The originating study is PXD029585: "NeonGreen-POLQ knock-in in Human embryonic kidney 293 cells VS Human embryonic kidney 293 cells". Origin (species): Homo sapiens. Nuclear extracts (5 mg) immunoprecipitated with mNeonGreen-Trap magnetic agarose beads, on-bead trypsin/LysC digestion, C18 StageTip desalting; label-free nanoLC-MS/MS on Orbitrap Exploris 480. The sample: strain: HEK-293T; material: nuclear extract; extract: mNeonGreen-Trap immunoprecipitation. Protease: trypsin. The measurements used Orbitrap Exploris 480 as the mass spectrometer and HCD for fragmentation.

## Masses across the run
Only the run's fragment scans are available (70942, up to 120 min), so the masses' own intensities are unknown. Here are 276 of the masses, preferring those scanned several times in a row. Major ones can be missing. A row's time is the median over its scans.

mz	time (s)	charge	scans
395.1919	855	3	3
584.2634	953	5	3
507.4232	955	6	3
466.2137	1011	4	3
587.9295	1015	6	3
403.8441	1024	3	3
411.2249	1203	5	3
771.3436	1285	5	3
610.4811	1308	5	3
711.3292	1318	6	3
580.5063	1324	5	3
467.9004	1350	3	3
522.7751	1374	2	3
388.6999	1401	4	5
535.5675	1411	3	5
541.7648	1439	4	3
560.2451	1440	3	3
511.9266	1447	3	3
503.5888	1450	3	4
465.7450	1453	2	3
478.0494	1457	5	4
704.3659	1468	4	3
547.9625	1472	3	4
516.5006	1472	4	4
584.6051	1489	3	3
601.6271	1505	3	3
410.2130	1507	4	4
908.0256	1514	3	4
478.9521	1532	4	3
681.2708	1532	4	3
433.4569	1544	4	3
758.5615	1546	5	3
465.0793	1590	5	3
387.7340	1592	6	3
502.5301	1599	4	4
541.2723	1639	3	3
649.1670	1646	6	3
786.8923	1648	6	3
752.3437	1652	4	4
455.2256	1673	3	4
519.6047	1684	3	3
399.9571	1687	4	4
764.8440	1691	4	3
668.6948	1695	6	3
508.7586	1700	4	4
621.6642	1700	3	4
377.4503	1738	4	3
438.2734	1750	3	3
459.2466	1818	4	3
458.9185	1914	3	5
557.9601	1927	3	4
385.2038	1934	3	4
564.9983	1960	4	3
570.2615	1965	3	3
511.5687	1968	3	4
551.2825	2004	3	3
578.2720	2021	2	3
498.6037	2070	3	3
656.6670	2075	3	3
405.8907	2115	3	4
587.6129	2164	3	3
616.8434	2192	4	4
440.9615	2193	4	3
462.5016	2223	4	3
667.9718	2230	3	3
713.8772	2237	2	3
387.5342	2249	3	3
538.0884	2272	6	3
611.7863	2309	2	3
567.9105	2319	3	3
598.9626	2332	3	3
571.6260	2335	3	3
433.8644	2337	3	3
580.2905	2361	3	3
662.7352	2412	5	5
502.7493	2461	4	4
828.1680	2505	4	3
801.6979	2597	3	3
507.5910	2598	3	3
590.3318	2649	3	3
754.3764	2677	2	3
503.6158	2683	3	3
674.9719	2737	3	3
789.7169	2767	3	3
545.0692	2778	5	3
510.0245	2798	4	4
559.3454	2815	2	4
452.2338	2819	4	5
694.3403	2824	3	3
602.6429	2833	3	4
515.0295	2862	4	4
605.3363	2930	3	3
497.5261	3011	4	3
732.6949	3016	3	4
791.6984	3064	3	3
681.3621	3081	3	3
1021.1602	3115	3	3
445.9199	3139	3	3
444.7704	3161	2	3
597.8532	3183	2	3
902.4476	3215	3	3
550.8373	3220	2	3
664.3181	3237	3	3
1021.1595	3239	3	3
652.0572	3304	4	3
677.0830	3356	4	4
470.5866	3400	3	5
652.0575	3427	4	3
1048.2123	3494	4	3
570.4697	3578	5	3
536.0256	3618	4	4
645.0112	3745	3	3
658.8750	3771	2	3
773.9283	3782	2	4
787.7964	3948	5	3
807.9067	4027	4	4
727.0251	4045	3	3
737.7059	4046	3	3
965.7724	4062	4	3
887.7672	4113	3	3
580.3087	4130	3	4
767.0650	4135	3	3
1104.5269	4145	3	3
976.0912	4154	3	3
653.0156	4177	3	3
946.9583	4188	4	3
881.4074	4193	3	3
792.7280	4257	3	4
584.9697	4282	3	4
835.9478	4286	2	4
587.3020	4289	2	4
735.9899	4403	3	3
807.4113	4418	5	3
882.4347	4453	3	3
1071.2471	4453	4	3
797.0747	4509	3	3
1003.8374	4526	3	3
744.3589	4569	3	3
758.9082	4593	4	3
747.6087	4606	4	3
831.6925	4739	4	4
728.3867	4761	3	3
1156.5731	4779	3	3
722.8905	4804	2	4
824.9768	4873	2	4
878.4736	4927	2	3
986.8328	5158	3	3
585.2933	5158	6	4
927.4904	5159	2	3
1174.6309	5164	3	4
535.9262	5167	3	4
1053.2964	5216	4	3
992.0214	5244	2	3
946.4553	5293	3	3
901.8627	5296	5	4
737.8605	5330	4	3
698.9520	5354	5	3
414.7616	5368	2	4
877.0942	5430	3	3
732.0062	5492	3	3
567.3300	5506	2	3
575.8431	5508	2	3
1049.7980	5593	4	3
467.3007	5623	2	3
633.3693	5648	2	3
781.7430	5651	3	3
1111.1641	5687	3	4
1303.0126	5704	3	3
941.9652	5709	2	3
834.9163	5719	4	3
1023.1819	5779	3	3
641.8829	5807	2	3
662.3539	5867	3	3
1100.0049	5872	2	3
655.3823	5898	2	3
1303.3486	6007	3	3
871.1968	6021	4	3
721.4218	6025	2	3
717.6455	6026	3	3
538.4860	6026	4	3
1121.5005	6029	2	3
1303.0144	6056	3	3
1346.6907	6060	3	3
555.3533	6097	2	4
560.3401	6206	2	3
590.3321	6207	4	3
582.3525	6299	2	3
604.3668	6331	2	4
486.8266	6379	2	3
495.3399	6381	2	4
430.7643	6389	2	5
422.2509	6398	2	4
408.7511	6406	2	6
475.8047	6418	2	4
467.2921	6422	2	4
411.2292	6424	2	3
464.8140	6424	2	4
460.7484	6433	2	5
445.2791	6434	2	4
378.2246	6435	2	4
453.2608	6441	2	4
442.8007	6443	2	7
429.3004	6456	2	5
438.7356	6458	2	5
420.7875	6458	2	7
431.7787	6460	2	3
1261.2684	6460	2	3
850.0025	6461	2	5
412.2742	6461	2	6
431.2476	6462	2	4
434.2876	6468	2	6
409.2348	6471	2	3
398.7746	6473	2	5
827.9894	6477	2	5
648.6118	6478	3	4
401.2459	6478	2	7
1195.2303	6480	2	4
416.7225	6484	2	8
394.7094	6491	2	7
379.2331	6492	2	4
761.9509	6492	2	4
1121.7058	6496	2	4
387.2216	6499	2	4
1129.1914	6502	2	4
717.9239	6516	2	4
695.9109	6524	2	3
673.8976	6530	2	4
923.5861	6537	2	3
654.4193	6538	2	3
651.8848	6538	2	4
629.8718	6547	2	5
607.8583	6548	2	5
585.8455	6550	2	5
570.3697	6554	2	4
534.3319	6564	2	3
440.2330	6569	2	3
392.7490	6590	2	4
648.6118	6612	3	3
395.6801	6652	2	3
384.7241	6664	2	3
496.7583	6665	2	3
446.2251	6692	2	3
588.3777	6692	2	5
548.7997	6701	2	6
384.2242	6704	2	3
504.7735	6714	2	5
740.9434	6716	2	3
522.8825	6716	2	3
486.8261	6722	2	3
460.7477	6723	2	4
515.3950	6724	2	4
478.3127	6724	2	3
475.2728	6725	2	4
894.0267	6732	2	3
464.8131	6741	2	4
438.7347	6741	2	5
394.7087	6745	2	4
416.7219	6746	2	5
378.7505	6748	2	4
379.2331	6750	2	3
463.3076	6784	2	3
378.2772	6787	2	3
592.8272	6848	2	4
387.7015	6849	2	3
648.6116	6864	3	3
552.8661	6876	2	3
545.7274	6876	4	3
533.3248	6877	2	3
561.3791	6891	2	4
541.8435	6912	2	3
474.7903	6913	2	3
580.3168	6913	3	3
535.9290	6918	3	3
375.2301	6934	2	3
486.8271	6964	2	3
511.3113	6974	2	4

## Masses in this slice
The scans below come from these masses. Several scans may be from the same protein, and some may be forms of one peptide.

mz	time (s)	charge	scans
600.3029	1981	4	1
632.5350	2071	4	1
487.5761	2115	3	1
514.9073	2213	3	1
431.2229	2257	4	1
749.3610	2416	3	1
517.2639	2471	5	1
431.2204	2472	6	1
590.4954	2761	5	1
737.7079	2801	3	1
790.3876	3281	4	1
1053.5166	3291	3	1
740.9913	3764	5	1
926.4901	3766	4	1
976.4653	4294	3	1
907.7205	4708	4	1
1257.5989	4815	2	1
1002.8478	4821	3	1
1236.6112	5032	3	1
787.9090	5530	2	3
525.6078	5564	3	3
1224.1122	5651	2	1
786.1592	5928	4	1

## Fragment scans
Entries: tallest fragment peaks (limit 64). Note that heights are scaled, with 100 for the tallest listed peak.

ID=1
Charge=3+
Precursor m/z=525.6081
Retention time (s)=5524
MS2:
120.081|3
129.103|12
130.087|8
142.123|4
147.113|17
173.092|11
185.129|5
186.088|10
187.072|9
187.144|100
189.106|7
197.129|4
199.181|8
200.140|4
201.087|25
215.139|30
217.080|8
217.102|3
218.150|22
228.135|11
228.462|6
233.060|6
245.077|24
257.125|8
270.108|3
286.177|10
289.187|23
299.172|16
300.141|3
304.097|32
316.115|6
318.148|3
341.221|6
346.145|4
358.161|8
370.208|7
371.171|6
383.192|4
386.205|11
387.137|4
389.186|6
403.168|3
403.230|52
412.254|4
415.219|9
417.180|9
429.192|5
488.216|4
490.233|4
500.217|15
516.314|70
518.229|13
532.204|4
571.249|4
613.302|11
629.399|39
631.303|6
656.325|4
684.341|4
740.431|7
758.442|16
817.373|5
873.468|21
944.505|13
First choice: TIAECLADELINAAK (prob. 99%)
Source protein: Small ribosomal subunit protein uS7 (RPS5, P46782)
Fragment assignments:
y1-H2O	129.103
y1-NH3	130.087
y1	147.113
AE-CO internal	173.092
IA internal	185.129
NA internal	186.088
AD internal	187.072
a2	187.144
CL-CO internal	189.106
b2-H2O	197.129
y2-H2O	200.140
AE internal	201.087
b2	215.139
CL internal	217.102
y2	218.150
IN internal	228.135
EC internal	233.060
DE internal	245.077
NAA internal	257.125
b3	286.177
y3	289.187
INA internal	299.172
AEC internal	304.097
ADE internal	316.115
LIN internal	341.221
ECL internal	346.145
DEL internal	358.161
INAA internal	370.208
y4-NH3	386.205
CLAD internal	403.168
y4	403.230
LINA internal	412.254
b4	415.219
IAEC internal	417.180
a5	490.233
b5-H2O	500.217
y5	516.314
b5	518.229
b6-H2O	613.302
y6	629.399
b7-H2O	684.341
y7-H2O	740.431
y7	758.442
b8	817.373
y8	873.468
y9	944.505

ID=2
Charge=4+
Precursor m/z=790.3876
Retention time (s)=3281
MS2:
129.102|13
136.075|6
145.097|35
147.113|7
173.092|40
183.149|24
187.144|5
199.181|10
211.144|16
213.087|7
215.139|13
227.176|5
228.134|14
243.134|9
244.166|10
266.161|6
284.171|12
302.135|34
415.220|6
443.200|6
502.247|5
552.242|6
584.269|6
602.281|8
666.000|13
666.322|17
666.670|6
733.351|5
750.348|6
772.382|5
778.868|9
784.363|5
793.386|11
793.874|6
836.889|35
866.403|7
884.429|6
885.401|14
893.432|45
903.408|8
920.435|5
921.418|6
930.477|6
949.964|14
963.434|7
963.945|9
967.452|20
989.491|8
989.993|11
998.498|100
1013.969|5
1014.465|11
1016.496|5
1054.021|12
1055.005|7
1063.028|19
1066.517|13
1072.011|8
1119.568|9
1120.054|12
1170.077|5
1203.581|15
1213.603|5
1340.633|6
First choice: TAELSGSSSTLEPIISSSAHHVTTVNSTNCK (prob. 99%)
Source protein: Nuclear pore complex protein Nup153 (NUP153, P49790)
Fragment assignments:
y1-H2O	129.102
a2	145.097
y1	147.113
b2	173.092
PI-CO internal	183.149
TL-CO internal	187.144
II-CO internal	199.181
PI internal	211.144
TL internal	215.139
II internal	227.176
EL internal	243.134
b3	302.135
b4	415.220
b5	502.247
y5	552.242
y19^3	666.000
y15-H2O^2	784.363
y16^2	836.889
y8	866.403
y17-H2O^2	884.429
y17^2	893.432
b10-H2O	903.408
b10	921.418
y18^2	949.964
y9	967.452
y19-H2O^2	989.491
y19-NH3^2	989.993
y19^2	998.498
b11-H2O	1016.496
y20-H2O^2	1054.021
y20^2	1063.028
y10	1066.517
y21^2	1119.568
y22^2	1170.077
y11	1203.581
y23^2	1213.603
y12	1340.633

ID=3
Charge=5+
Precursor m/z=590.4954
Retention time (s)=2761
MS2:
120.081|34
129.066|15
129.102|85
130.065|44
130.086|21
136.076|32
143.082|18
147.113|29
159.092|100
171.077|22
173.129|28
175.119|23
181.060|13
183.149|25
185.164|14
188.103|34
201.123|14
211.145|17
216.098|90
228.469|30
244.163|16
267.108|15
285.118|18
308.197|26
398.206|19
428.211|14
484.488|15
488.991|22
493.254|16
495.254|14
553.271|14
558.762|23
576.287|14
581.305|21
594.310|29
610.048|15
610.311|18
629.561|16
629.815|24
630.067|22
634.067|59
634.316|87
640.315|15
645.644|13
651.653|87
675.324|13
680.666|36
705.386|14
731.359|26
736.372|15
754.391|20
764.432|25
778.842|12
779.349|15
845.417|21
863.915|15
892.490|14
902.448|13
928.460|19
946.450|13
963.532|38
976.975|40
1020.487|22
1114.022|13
First choice: NTSLPPLWSPEAERSHSLSQHTATSSK (prob. 90%)
Source protein: Nuclear pore complex protein Nup153 (NUP153, P49790)
Fragment assignments:
y1-H2O	129.102
y1-NH3	130.086
y1	147.113
imm(W)	159.092
a2	188.103
b2	216.098
b3-H2O	285.118
LPP internal	308.197
b4-H2O	398.206
y5	493.254
b5-H2O	495.254
y16^3	576.287
PPLWS internal	581.305
y6	594.310
b6	610.311
y18^3	651.653
y19^3	680.666
b7-H2O	705.386
y7	731.359
y16^2	863.915
y17^2	928.460
y9	946.450
y18^2	976.975
y19^2	1020.487

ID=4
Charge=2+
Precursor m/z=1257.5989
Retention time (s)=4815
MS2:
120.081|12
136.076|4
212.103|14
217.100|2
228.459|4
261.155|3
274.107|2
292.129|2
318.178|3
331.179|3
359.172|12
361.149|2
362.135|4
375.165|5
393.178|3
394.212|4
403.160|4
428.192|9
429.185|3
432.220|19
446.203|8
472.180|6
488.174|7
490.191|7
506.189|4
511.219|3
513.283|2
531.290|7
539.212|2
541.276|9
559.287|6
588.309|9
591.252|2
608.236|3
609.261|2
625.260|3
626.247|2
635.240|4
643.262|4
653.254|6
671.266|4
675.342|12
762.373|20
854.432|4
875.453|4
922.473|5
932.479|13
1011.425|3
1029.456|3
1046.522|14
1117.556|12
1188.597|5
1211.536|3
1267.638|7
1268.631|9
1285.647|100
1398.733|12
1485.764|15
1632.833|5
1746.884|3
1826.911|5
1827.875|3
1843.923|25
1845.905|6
First choice: ESGFSYPNFSLPAANGLSSGVGGGGGK (prob. 99%)
Source protein: Nuclear pore complex protein Nup153 (NUP153, P49790)
Fragment assignments:
imm(F)	120.081
imm(Y)	136.076
PN internal	212.103
y3	261.155
b3	274.107
SGF internal	292.129
y4	318.178
PNF internal	359.172
YPN internal	375.165
b4-H2O	403.160
y6	432.220
PNFS internal	446.203
b5-H2O	490.191
y7	531.290
y14^2	559.287
y8	588.309
b6-H2O	653.254
b6	671.266
y9	675.342
y10	762.373
y11	875.453
y21^2	922.473
y12	932.479
b9-H2O	1011.425
y13	1046.522
y14	1117.556
y15	1188.597
b11-H2O	1211.536
y16-H2O	1267.638
y16-NH3	1268.631
y16	1285.647
y17	1398.733
y18	1485.764
y19	1632.833
y20	1746.884
y21-NH3	1826.911
y21	1843.923

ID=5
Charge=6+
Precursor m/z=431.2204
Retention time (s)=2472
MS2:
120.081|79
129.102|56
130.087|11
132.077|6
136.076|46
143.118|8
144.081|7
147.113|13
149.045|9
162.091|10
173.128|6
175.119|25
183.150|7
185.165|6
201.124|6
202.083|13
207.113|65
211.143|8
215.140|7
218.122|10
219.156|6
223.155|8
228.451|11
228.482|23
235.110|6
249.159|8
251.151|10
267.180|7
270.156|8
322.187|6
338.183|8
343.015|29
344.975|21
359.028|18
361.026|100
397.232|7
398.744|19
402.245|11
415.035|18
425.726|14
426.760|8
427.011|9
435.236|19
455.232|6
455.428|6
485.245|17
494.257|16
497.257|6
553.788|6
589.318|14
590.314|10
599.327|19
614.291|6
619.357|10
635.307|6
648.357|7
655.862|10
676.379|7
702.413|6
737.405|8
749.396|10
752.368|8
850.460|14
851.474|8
First choice: SFNQSSHLYAHLPIHTGEKPYR (prob. 90%)
Source protein: Zinc finger protein 235 (ZNF235, Q14590)
Fragment assignments:
imm(F)	120.081
imm(Y)	136.076
y1	175.119
a2	207.113
y3^2	218.122
b2	235.110
AHL internal	322.187
y2	338.183
y7^2	425.726
y3	435.236
y8-H2O^2	485.245
y8^2	494.257
y10-H2O^2	590.314
y10^2	599.327
y11^2	655.862
y6	749.396

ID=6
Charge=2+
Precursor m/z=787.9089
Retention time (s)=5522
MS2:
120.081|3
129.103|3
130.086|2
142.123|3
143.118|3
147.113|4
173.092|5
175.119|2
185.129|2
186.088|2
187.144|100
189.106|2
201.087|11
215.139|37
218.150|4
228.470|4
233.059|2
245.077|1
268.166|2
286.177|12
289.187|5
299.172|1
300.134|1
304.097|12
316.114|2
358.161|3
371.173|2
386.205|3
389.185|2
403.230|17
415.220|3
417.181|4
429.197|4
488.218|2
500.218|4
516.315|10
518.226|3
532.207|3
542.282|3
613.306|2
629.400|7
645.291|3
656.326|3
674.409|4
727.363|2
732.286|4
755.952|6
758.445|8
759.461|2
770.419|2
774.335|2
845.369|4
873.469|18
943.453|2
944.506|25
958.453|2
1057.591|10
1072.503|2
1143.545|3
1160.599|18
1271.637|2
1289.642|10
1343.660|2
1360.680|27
The same neutral mass as scan 1, in a different charge state and at about the same time. The peaks in common include that scan's y2, y3, y4, y5, y6, y7, y8 and y9.
First choice: TIAECLADELINAAK (prob. 99%)
Source protein: Small ribosomal subunit protein uS7 (RPS5, P46782)
Fragment assignments:
y1-H2O	129.103
y1-NH3	130.086
y1	147.113
AE-CO internal	173.092
IA internal	185.129
NA internal	186.088
a2	187.144
AE internal	201.087
b2	215.139
y2	218.150
EC internal	233.059
DE internal	245.077
b3-H2O	268.166
b3	286.177
y3	289.187
INA internal	299.172
AEC internal	304.097
ADE internal	316.114
DEL internal	358.161
y4-NH3	386.205
y4	403.230
b4	415.220
IAEC internal	417.181
LADE internal	429.197
b5-H2O	500.218
y5	516.315
b5	518.226
b6-H2O	613.306
y6	629.400
y7	758.445
y8	873.469
y9	944.506
y10	1057.591
y11	1160.599
y12-H2O	1271.637
y12	1289.642
y13-NH3	1343.660
y13	1360.680

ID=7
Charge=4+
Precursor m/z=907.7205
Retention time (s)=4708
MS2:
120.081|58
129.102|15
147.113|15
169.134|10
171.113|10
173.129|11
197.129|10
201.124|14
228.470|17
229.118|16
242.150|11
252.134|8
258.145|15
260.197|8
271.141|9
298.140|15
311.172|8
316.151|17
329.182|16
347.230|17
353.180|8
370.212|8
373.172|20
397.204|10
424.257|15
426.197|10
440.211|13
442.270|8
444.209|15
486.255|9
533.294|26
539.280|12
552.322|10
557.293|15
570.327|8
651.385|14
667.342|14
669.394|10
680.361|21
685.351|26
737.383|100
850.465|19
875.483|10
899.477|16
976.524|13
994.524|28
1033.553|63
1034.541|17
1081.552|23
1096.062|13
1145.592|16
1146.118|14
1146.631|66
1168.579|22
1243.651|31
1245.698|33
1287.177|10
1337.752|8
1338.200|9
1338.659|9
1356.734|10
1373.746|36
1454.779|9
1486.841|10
First choice: IDSVAAQPTATSPVVYTRPAISSFSSSGIGFGESLK (prob. 99%)
Source protein: Nuclear pore complex protein Nup153 (NUP153, P49790)
Fragment assignments:
imm(F)	120.081
y1-H2O	129.102
y1	147.113
PV-CO internal	169.134
VA internal	171.113
PV internal	197.129
a2	201.124
b2	229.118
VAA internal	242.150
y5-H2O^2	258.145
y2	260.197
AAQ internal	271.141
b3-H2O	298.140
b3	316.151
SVAA internal	329.182
y3	347.230
DSVA internal	373.172
b5	486.255
y5	533.294
b6-H2O	539.280
b6	557.293
b7-H2O	667.342
y6	680.361
b7	685.351
y7	737.383
y8	850.465
y10	994.524
y11	1081.552
y21^2	1096.062
y22^2	1145.592
y12	1168.579
y24^2	1243.651
y25^2	1287.177

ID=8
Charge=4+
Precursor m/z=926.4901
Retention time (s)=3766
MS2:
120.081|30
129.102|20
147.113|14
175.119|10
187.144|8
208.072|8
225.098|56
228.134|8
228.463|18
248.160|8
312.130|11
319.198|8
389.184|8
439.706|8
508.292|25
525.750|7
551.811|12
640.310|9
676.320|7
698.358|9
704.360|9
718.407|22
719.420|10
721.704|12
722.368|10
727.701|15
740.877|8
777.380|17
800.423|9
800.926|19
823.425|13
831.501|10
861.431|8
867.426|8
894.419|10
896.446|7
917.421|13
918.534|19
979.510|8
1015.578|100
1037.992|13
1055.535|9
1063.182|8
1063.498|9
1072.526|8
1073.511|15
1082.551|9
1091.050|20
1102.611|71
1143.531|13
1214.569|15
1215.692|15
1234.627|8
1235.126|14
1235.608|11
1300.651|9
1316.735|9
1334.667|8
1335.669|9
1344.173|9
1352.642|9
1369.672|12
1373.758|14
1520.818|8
First choice: SHSLSQHTATSSKKPAFNLSAFGTLSPSLGNSSILK at M+2 (prob. 99%)
Source protein: Nuclear pore complex protein Nup153 (NUP153, P49790)
Fragment assignments:
imm(F)	120.081
y1-H2O	129.102
y1	147.113
y3^2	187.144
b2	225.098
NL internal	228.134
b3	312.130
b7^2	389.184
b8^2	439.706
y10^2	508.292
b10^2	525.750
y11^2	551.811
b6	640.310
y7	718.407
b21^3	727.701
b14^2	740.877
y8	831.501
y9	918.534
y10	1015.578
b20^2	1055.535
b21-NH3^2	1082.551
b21^2	1091.050
y11	1102.611
y12	1215.692
b24-H2O^2	1234.627
b24-NH3^2	1235.126
y13	1316.735
b13	1352.642
y14	1373.758
y15	1520.818

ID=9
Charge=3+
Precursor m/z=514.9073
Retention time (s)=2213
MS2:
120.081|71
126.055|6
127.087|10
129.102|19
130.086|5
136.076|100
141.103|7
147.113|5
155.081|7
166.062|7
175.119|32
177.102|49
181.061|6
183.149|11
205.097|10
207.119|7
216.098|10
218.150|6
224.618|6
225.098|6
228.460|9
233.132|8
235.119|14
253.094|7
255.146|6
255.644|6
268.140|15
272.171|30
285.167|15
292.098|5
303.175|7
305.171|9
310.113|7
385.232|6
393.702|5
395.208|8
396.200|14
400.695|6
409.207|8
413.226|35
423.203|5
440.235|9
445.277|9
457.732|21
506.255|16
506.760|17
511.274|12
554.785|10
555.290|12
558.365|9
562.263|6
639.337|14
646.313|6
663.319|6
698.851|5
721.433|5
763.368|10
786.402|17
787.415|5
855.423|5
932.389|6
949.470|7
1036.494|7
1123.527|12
First choice: GFSQSSYFQAHQR (prob. 99%)
Source protein: Zinc finger protein 235 (ZNF235, Q14590)
Fragment assignments:
imm(F)	120.081
imm(Y)	136.076
y1	175.119
a2	177.102
b2	205.097
SQ internal	216.098
y2-H2O	285.167
y2	303.175
y6^2	393.702
y3-NH3	423.203
y3	440.235
y4	511.274
y9^2	562.263
y5	639.337
y6	786.402
y7	949.470
y8	1036.494
y9	1123.527

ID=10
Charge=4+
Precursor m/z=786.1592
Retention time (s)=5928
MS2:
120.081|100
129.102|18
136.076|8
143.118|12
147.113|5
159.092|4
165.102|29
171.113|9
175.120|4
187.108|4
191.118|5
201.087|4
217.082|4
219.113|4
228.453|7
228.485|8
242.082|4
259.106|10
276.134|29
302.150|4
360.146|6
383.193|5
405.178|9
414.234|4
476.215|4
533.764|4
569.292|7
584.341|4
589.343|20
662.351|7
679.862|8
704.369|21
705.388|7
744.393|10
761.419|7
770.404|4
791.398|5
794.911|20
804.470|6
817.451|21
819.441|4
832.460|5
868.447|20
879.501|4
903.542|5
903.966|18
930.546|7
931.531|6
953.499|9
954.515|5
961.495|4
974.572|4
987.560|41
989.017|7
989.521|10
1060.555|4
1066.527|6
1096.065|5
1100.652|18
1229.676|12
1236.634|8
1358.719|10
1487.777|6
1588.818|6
First choice: FQEAVTFKDVAVAFTEEELGLLDSAQRK (prob. 99%)
Source protein: Zinc finger protein 235 (ZNF235, Q14590)
Fragment assignments:
imm(F)	120.081
y1-H2O	129.102
AV-CO internal	143.118
y1	147.113
AV internal	171.113
AF-CO internal	191.118
EA internal	201.087
AF internal	219.113
b2-NH3	259.106
b2	276.134
b3	405.178
KDVA internal	414.234
b4	476.215
b9^2	533.764
y5	589.343
y12^2	679.862
y6	704.369
y13^2	744.393
y14^2	794.911
y7	817.451
y15^2	868.447
y16^2	903.966
y8	930.546
y17^2	953.499
y9	987.560
y18^2	989.017
y18^2+i	989.521
b9	1066.527
y20^2	1096.065
y10	1100.652
y11	1229.676
b11	1236.634
y12	1358.719
y13	1487.777
y14	1588.818

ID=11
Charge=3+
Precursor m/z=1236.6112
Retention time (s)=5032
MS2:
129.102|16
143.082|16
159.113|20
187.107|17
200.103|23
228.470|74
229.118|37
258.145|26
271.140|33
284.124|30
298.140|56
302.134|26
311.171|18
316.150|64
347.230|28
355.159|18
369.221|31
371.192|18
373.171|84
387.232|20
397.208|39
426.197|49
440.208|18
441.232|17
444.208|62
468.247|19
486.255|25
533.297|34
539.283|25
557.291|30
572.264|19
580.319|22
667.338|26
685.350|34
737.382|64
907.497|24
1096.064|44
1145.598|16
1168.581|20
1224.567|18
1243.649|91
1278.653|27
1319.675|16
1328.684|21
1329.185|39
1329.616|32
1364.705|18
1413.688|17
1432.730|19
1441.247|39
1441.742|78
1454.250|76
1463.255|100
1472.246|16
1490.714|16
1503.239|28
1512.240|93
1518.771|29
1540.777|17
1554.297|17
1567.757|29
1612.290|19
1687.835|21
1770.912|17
Relative to scan 7, this peptide measures about 79.96 Da heavier. The peaks in common include scan 7's b7, y3, y5, y7, y12, y21^2, y22^2 and y24^2.
First choice: IDSVAAQPTATS(+79.97)PVVYTRPAISSFSSSGIGFGESLK (prob. 80%); or IDSVAAQPTAT(+79.97)SPVVYTRPAISSFSSSGIGFGESLK (prob. 5%)
The site of the modification is ambiguous.
Source protein: Nuclear pore complex protein Nup153 (NUP153, P49790)
Fragment assignments (top candidate):
y1-H2O	129.102
AA internal	143.082
SV-CO internal	159.113
SV internal	187.107
AQ internal	200.103
b2	229.118
y5-H2O^2	258.145
AAQ internal	271.140
DSV-H2O internal	284.124
b3-H2O	298.140
DSV internal	302.134
b3	316.150
y3	347.230
PTAT internal	371.192
DSVA internal	373.171
b4-H2O	397.208
b5-H2O	468.247
b5	486.255
y5	533.297
b6-H2O	539.283
b6	557.291
b7-H2O	667.338
b7	685.350
y7	737.382
y9	907.497
y21^2	1096.064
y22^2	1145.598
y12	1168.581
y24^2	1243.649
y26-H3PO4^2	1328.684
y26-H3PO4^2+i	1329.185
y29-H3PO4^2	1463.255
y29-H2O^2	1503.239
y29^2	1512.240
y30-NH3^2	1567.757
y33-H2O^2	1687.835
y18	1770.912

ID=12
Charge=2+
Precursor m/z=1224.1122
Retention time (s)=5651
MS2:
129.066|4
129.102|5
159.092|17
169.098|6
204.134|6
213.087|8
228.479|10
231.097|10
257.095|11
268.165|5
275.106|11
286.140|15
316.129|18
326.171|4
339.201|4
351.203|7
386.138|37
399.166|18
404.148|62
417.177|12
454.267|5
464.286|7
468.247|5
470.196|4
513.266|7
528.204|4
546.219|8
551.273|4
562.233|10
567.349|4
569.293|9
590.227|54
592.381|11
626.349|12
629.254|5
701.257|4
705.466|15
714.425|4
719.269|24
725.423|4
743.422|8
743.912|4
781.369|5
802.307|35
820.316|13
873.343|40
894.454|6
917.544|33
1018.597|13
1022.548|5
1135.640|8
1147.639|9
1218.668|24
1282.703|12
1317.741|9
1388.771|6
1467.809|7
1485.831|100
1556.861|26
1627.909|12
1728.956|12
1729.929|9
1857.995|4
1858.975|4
First choice: (+42.01)-MTEWETAAPAVAETPDIKLFGK (prob. 99%)
Source protein: Small ribosomal subunit protein uS7 (RPS5, P46782)
Fragment assignments:
y1-H2O	129.102
imm(W)	159.092
AP internal	169.098
y2	204.134
PD internal	213.087
TE internal	231.097
b2-H2O	257.095
PAV internal	268.165
b2	275.106
EW internal	316.129
PDI internal	326.171
APAV internal	339.201
y3	351.203
b3-H2O	386.138
TEW-H2O internal	399.166
b3	404.148
TEW internal	417.177
PDIK internal	454.267
y4	464.286
PAVAE internal	468.247
TEWE internal	546.219
a4	562.233
PDIKL internal	567.349
PAVAET internal	569.293
b4	590.227
y5	592.381
b5-H2O	701.257
y6	705.466
b5	719.269
y14^2	743.422
b6-H2O	802.307
b6	820.316
b7-H2O	873.343
y8	917.544
y9	1018.597
y19^2	1022.548
y10	1147.639
y11	1218.668
y12	1317.741
y13	1388.771
y14-H2O	1467.809
y14	1485.831
y15	1556.861
y16	1627.909
y17	1728.956
y18	1857.995

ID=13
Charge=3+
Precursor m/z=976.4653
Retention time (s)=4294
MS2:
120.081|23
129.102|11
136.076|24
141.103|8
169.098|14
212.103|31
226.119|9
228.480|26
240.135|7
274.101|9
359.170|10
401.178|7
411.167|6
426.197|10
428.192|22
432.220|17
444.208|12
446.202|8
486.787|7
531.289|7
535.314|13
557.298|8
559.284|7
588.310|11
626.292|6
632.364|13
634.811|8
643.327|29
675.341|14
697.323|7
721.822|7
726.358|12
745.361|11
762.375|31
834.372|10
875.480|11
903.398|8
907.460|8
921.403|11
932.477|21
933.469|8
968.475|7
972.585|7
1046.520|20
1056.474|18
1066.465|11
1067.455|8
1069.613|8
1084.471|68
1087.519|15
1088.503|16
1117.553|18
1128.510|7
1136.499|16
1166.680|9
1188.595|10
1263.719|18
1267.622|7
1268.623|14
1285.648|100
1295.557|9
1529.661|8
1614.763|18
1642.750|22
Relative to scan 4, the neutral mass is about 413.19 Da heavier. The peaks in common include scan 4's y9, y10, y12, y13, y14, y14^2, y15 and y16. Shifted by that mass: that scan's b6 to 1084.471 (b9 here).
First choice: EQRESGFSYPNFSLPAANGLSSGVGGGGGK (prob. 99%)
Source protein: Nuclear pore complex protein Nup153 (NUP153, P49790)
Fragment assignments:
imm(F)	120.081
y1-H2O	129.102
imm(Y)	136.076
PA-CO internal	141.103
PA internal	169.098
PN internal	212.103
PAA internal	240.135
ESG internal	274.101
PNF internal	359.170
y6	432.220
PNFS internal	446.202
y7	531.289
y14^2	559.284
y8	588.310
y16-NH3^2	634.811
y16^2	643.327
y9	675.341
b12^2	721.822
y10	762.375
b7	834.372
b8-H2O	903.398
b8	921.403
y12	932.477
y13	1046.520
a9	1056.474
b9-H2O	1066.465
b9	1084.471
y14	1117.553
y15	1188.595
y16-NH3	1268.623
y16	1285.648
b11	1295.557
b13	1529.661
b14	1642.750

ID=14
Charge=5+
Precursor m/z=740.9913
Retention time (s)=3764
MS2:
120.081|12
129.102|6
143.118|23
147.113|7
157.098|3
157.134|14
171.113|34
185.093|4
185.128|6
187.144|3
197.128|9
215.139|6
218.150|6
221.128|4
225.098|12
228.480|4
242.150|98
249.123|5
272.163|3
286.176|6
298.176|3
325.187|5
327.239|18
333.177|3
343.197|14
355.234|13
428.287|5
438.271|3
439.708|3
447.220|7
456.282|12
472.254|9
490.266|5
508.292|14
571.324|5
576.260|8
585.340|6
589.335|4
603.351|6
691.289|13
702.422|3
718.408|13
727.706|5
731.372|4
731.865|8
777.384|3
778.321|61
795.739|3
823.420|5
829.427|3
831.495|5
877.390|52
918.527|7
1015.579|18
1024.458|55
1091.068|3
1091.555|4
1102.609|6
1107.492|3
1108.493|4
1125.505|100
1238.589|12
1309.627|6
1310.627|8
First choice: SHSLSQHTATSSKKPAFNLSAFGTLSPSLGNSSILK (prob. 90%)
Source protein: Nuclear pore complex protein Nup153 (NUP153, P49790)
Fragment assignments:
imm(F)	120.081
y1-H2O	129.102
y1	147.113
y3^2	187.144
b2	225.098
b8^2	439.708
y10^2	508.292
y7	718.408
b21^3	727.706
b23^3	795.739
b24^3	829.427
y8	831.495
y9	918.527
y10	1015.579
b21^2	1091.068
y11	1102.609
Looks chimeric with: GLAITFVSDENDAK (2+, m/z 740.37): b2 171.113, y2 218.150, b3 242.150, y3 333.177, b4 355.234, y4 447.220, b5 456.282, y5 576.260, b6 603.351, y6 691.289, b7 702.422, y7 778.321, y8 877.390, y9 1024.458, y10 1125.505, y11 1238.589, y12 1309.627

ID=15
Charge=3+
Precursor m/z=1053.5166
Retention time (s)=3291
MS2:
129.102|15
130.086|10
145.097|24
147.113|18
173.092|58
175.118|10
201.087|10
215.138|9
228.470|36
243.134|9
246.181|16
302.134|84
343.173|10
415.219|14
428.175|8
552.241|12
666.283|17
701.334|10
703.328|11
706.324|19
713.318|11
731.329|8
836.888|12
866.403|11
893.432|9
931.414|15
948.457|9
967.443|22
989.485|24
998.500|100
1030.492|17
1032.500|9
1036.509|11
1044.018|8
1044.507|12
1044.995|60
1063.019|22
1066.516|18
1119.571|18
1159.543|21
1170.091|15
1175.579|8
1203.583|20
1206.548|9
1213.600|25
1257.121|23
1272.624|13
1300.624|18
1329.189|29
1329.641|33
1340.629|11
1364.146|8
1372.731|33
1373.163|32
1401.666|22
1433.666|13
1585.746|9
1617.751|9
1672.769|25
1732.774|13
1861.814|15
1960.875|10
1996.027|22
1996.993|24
Same neutral mass as scan 2, at another charge and at about the same time. Recurring here: that scan's y12, y16^2, y17^2, y19^2, y20^2, y21^2, y22^2 and y23^2.
First choice: TAELSGSSSTLEPIISSSAHHVTTVNSTNCK (prob. 99%)
Source protein: Nuclear pore complex protein Nup153 (NUP153, P49790)
Fragment assignments:
y1-H2O	129.102
y1-NH3	130.086
a2	145.097
y1	147.113
b2	173.092
AE internal	201.087
TL internal	215.138
EL internal	243.134
b3	302.134
b4	415.219
y5	552.241
y6	666.283
y16^2	836.888
y8	866.403
y17^2	893.432
y9	967.443
y19-H2O^2	989.485
y19^2	998.500
y20^2	1063.019
y10	1066.516
y21^2	1119.571
y22^2	1170.091
y11	1203.583
y23^2	1213.600
y24^2	1257.121
y25^2	1300.624
y12	1340.629
y27-NH3^2	1364.146
y15	1585.746
y16	1672.769

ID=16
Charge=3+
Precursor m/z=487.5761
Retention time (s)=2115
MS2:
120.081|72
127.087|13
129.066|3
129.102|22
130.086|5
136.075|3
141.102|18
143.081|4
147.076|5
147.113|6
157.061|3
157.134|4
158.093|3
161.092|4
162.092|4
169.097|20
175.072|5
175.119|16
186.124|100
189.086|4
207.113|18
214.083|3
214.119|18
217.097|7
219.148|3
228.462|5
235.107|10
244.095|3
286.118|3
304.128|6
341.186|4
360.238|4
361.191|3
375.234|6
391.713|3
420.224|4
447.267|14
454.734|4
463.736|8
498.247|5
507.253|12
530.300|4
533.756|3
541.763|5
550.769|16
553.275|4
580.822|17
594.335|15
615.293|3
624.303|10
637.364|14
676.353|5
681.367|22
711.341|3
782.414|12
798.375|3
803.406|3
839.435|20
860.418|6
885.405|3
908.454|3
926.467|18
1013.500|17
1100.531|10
First choice: NVFSSSGTSFSGRK (prob. 99%)
Source protein: Nuclear pore complex protein Nup153 (NUP153, P49790)
Fragment assignments:
imm(F)	120.081
y1-H2O	129.102
y1-NH3	130.086
SS-CO internal	147.076
y1	147.113
SS-H2O internal	157.061
TS-CO internal	161.092
SS internal	175.072
a2	186.124
TS internal	189.086
FS-CO internal	207.113
b2	214.119
FS-H2O internal	217.097
FS internal	235.107
y6^2	341.186
y3	360.238
y7^2	391.713
y8^2	420.224
y4	447.267
y9-H2O^2	454.734
y9^2	463.736
y10-H2O^2	498.247
y10^2	507.253
y11-H2O^2	541.763
y11^2	550.769
y5	594.335
y12-H2O^2	615.293
y12^2	624.303
y6	681.367
y7	782.414
y8	839.435
y9-H2O	908.454
y9	926.467
y10	1013.500
y11	1100.531

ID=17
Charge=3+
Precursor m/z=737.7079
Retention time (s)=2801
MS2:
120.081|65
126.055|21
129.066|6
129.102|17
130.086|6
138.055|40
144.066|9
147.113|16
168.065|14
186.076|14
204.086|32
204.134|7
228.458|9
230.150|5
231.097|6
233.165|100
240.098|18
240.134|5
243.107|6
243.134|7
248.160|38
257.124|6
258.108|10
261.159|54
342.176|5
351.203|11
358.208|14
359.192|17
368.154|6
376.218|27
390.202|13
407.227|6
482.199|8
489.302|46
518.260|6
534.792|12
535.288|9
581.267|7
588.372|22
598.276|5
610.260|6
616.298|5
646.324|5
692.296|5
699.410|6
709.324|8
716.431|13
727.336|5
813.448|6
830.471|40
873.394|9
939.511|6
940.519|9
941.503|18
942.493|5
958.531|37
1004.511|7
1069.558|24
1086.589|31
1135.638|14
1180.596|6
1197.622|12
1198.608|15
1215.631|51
First choice: TEEKQQEPVTSTSLVFGK and O-linked sugar of composition HexNAc1 (+203.079 Da), position not fixed by the fragments (prob. 90%)
Source protein: Nuclear pore complex protein Nup153 (NUP153, P49790)
Fragment assignments:
imm(F)	120.081
y1-H2O	129.102
y1-NH3	130.086
HexNAc fragment oxonium	138.055
HexNAc fragment oxonium	144.066
y1	147.113
HexNAc-2H2O oxonium	168.065
HexNAc-H2O oxonium	186.076
HexNAc oxonium	204.086
y2	204.134
b2	231.097
y3	351.203
y7^2	376.218
b5-H2O	598.276
b5	616.298
b6-NH3	727.336
b7	873.394
y9	939.511
Y0^2	1004.511
y11	1135.638

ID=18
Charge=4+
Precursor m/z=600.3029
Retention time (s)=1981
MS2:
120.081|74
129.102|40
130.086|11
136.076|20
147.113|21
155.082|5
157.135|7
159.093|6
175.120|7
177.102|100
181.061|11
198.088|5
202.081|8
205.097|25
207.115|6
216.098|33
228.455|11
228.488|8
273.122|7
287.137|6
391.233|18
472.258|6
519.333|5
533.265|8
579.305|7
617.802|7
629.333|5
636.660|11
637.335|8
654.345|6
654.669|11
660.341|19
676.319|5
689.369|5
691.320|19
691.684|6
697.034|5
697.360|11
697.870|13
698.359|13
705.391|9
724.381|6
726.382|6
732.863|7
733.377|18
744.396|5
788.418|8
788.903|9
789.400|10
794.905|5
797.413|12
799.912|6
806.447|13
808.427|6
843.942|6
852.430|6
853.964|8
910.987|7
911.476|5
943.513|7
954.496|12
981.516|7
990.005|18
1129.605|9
First choice: GFSQASNLQAHQSVHTGEKPFK (prob. 99%)
Source protein: Zinc finger protein 235 (ZNF235, Q14590)
Fragment assignments:
imm(F)	120.081
y1-H2O	129.102
y1-NH3	130.086
y1	147.113
a2	177.102
SQ-H2O internal	198.088
SN internal	202.081
b2	205.097
SQ internal	216.098
ASN internal	273.122
SQA internal	287.137
y3	391.233
y8^2	472.258
y4	519.333
y11^2	629.333
y17^3	636.660
y18^3	660.341
y12^2	697.870
y6	705.391
y13-H2O^2	724.381
y13^2	733.377
y7-H2O	788.418
y14-NH3^2	788.903
y7-NH3	789.400
y14^2	797.413
y7	806.447
y15^2	853.964
y16^2	910.987
y8	943.513
y17^2	954.496
y18^2	990.005
y10	1129.605

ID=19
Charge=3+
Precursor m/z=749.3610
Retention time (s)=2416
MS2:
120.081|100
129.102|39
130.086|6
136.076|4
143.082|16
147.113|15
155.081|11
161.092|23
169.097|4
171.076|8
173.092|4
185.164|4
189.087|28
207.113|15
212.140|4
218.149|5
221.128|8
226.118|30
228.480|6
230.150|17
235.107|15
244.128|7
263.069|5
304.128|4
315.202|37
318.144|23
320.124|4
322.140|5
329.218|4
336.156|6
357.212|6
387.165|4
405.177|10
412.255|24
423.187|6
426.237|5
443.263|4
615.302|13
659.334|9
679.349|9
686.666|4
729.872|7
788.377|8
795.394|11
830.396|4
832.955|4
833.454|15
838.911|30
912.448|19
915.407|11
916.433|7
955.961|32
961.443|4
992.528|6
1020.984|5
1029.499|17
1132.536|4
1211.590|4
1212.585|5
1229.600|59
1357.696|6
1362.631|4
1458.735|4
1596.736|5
First choice: STFSFSMTKPSEKESEQPAK (prob. 99%)
Source protein: Nuclear pore complex protein Nup153 (NUP153, P49790)
Fragment assignments:
imm(F)	120.081
y1-H2O	129.102
y1-NH3	130.086
y1	147.113
a2	161.092
PA internal	169.097
b2-H2O	171.076
b2	189.087
FS-CO internal	207.113
TK-H2O internal	212.140
y2	218.149
QP internal	226.118
TK internal	230.150
FS internal	235.107
SFS-H2O internal	304.128
y3	315.202
b3-H2O	318.144
SFS internal	322.140
b3	336.156
b4-H2O	405.177
b4	423.187
y4-NH3	426.237
y4	443.263
y11^2	615.302
y6	659.334
y12^2	679.349
y18^3	686.666
y13^2	729.872
y7	788.377
y14^2	795.394
y15-NH3^2	830.396
y15^2	838.911
y16^2	912.448
y17^2	955.961
y18-NH3^2	1020.984
y18^2	1029.499
y11-H2O	1211.590
y11-H2O+i	1212.585
y11	1229.600
y12	1357.696
y13	1458.735

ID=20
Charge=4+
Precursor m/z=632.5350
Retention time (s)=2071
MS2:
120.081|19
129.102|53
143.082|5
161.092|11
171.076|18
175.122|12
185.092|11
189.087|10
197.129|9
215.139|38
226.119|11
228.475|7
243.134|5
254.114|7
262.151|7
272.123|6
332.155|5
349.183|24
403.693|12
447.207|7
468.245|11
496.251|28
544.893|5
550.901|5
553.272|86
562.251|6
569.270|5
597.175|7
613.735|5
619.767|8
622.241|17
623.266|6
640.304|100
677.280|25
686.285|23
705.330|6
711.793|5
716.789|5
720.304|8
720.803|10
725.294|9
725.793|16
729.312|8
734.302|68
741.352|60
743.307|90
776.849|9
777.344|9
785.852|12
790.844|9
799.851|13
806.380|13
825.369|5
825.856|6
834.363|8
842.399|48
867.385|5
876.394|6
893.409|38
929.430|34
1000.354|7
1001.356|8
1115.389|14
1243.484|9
First choice: EIKDSTSQHDDDNISTTSGFSSR (prob. 99%)
Source protein: Nuclear pore complex protein Nup153 (NUP153, P49790)
Fragment assignments:
imm(F)	120.081
ST-CO internal	161.092
ST-H2O internal	171.076
y1	175.122
ST internal	189.087
a2	215.139
b2	243.134
y2	262.151
y3-NH3	332.155
y3	349.183
b4-H2O	468.245
y4	496.251
y5	553.272
b10-H2O^2	562.251
b11-H2O^2	619.767
y6	640.304
b12-H2O^2	677.280
b12^2	686.285
b13-H2O^2	734.302
y7	741.352
b13^2	743.307
b14-H2O^2	790.844
b14^2	799.851
y8-NH3	825.369
b15-H2O^2	834.363
y8	842.399
y9	929.430

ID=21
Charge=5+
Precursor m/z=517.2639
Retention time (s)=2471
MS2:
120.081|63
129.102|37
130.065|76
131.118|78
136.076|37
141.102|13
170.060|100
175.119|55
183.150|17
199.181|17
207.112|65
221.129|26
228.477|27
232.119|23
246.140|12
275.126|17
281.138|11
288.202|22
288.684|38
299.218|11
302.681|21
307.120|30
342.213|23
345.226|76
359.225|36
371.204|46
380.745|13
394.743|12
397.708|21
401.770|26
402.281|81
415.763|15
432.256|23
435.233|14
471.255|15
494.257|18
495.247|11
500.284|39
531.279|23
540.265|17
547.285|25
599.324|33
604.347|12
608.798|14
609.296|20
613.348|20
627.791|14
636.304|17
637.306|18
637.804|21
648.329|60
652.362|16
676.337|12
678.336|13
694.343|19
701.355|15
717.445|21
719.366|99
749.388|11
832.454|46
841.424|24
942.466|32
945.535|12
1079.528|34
The same neutral mass as scan 5, in a different charge state and at about the same time. Recurring here: scan 5's y1, y3, y6, y8^2 and y10^2.
First choice: SFNQSSHLYAHLPIHTGEKPYR (prob. 60%)
Source protein: Zinc finger protein 235 (ZNF235, Q14590), if the peptide is right
Fragment assignments:
imm(F)	120.081
imm(Y)	136.076
y1	175.119
a2	207.112
y3	435.233
y8^2	494.257
y10^2	599.324
b11-H2O^2	627.791
y6	749.388
y14-H2O^2	832.454
Looks chimeric with: HGKAPILIATDVASR (3+, m/z 516.97): y4 432.256, y5 547.285, y6 648.329, b7 717.445, y7 719.366, y9 945.535

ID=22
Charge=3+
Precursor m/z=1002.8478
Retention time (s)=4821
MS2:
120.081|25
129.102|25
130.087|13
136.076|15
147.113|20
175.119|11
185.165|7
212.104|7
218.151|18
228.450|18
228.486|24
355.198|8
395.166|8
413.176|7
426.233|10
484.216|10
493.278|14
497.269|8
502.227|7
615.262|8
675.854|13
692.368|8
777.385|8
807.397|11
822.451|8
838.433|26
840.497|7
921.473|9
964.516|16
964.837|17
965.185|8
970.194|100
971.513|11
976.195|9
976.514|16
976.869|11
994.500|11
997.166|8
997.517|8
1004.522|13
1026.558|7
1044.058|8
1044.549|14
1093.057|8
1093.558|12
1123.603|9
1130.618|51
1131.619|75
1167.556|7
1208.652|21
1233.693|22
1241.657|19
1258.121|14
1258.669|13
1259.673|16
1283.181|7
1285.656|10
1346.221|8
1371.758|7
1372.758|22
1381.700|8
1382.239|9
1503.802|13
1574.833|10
First choice: RIPSIVSSPLNS(+79.97)PLDRSGIDITDFQAK (prob. 75%); or RIPSIVSS(+79.97)PLNSPLDRSGIDITDFQAK (prob. 5%)
The site of the modification is ambiguous.
Source protein: Nuclear pore complex protein Nup153 (NUP153, P49790), if the peptide is right
Fragment assignments (top candidate):
imm(F)	120.081
y1-H2O	129.102
y1-NH3	130.087
y1	147.113
b3-H2O^2	175.119
y2	218.151
y4	493.278
y12^2	675.854
y15^2	838.433
b8	840.497
prec-H3PO4^3	970.194
prec-NH3^3	997.166
b20^2	1093.057
b20^2+i	1093.558
b23-H3PO4^2	1208.652
b12-H3PO4	1233.693
b25-H3PO4^2	1346.221

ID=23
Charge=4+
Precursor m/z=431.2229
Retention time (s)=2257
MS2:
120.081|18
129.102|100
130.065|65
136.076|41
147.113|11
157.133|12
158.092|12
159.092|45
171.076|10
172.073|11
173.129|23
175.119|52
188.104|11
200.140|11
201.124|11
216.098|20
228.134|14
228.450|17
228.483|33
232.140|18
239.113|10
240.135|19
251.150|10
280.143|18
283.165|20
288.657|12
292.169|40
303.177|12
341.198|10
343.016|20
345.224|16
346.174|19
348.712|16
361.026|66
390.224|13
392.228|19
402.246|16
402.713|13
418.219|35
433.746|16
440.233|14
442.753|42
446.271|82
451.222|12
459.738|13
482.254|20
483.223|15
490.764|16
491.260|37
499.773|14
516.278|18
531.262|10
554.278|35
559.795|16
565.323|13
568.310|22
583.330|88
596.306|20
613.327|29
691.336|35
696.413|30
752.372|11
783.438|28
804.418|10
First choice: RFNWSLNLHNHQR (prob. 99%)
Source protein: Zinc finger protein 235 (ZNF235, Q14590)
Fragment assignments:
imm(F)	120.081
y1-NH3	158.092
imm(W)	159.092
y1	175.119
y2	303.177
b5^2	346.174
a3	390.224
b6^2	402.713
b3	418.219
y3	440.233
b7-NH3^2	451.222
b7^2	459.738
b8^2	516.278
y4	554.278
y9^2	559.795
b5	691.336
b6	804.418
Looks chimeric with: LKEAGNINTSLHTLGR (4+, m/z 431.74): y2 232.140, y3 345.224, y4 446.271, y5 583.330, y6 696.413

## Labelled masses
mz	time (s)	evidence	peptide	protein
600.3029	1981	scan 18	GFSQASNLQAHQSVHTGEKPFK	ZNF235
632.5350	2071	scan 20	EIKDSTSQHDDDNISTTSGFSSR	NUP153
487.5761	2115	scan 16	NVFSSSGTSFSGRK	NUP153
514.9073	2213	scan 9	GFSQSSYFQAHQR	ZNF235
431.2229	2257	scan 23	RFNWSLNLHNHQR	ZNF235
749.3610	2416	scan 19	STFSFSMTKPSEKESEQPAK	NUP153
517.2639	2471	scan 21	SFNQSSHLYAHLPIHTGEKPYR (uncertain)	ZNF235, if the peptide is right
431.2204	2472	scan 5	SFNQSSHLYAHLPIHTGEKPYR	ZNF235
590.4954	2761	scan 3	NTSLPPLWSPEAERSHSLSQHTATSSK	NUP153
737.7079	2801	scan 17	TEEKQQEPVTSTSLVFGK with O-linked sugar of composition HexNAc1 (+203.079 Da); the site is not settled	NUP153
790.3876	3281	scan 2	TAELSGSSSTLEPIISSSAHHVTTVNSTNCK	NUP153
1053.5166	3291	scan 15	TAELSGSSSTLEPIISSSAHHVTTVNSTNCK	NUP153
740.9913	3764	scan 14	SHSLSQHTATSSKKPAFNLSAFGTLSPSLGNSSILK	NUP153
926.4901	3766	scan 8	SHSLSQHTATSSKKPAFNLSAFGTLSPSLGNSSILK at M+2	NUP153
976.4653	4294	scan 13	EQRESGFSYPNFSLPAANGLSSGVGGGGGK	NUP153
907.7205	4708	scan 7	IDSVAAQPTATSPVVYTRPAISSFSSSGIGFGESLK	NUP153
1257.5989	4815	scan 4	ESGFSYPNFSLPAANGLSSGVGGGGGK	NUP153
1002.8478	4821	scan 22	RIPSIVSSPLNS(+79.97)PLDRSGIDITDFQAK (uncertain)	NUP153, if the peptide is right
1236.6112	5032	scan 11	IDSVAAQPTATS(+79.97)PVVYTRPAISSFSSSGIGFGESLK (site uncertain)	NUP153
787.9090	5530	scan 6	TIAECLADELINAAK	RPS5
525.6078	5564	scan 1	TIAECLADELINAAK	RPS5
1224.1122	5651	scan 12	(+42.01)-MTEWETAAPAVAETPDIKLFGK	RPS5
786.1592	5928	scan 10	FQEAVTFKDVAVAFTEEELGLLDSAQRK	ZNF235

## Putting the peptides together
- Scans 1, 6 and 12: 2 peptides of Small ribosomal subunit protein uS7 (RPS5, P46782). These scans cover residues 1-22 and 168-182 of its 204 residues.
- Scans 2, 3, 4, 7, 8, 11, 13, 14, 15, 16, 17, 19 and 20: 10 peptides of Nuclear pore complex protein Nup153 (NUP153, P49790). These scans cover residues 168-190, 201-250, 419-448, 556-586, 622-657, 1103-1120, 1149-1168 and 1453-1466 of its 1475 residues. Scan 22 may belong here too.
- Scans 5, 9, 10, 18 and 23: 5 peptides of Zinc finger protein 235 (ZNF235, Q14590). These scans cover residues 4-31, 355-376, 523-535, 551-563 and 579-600 of its 738 residues. Scan 21 may belong here too.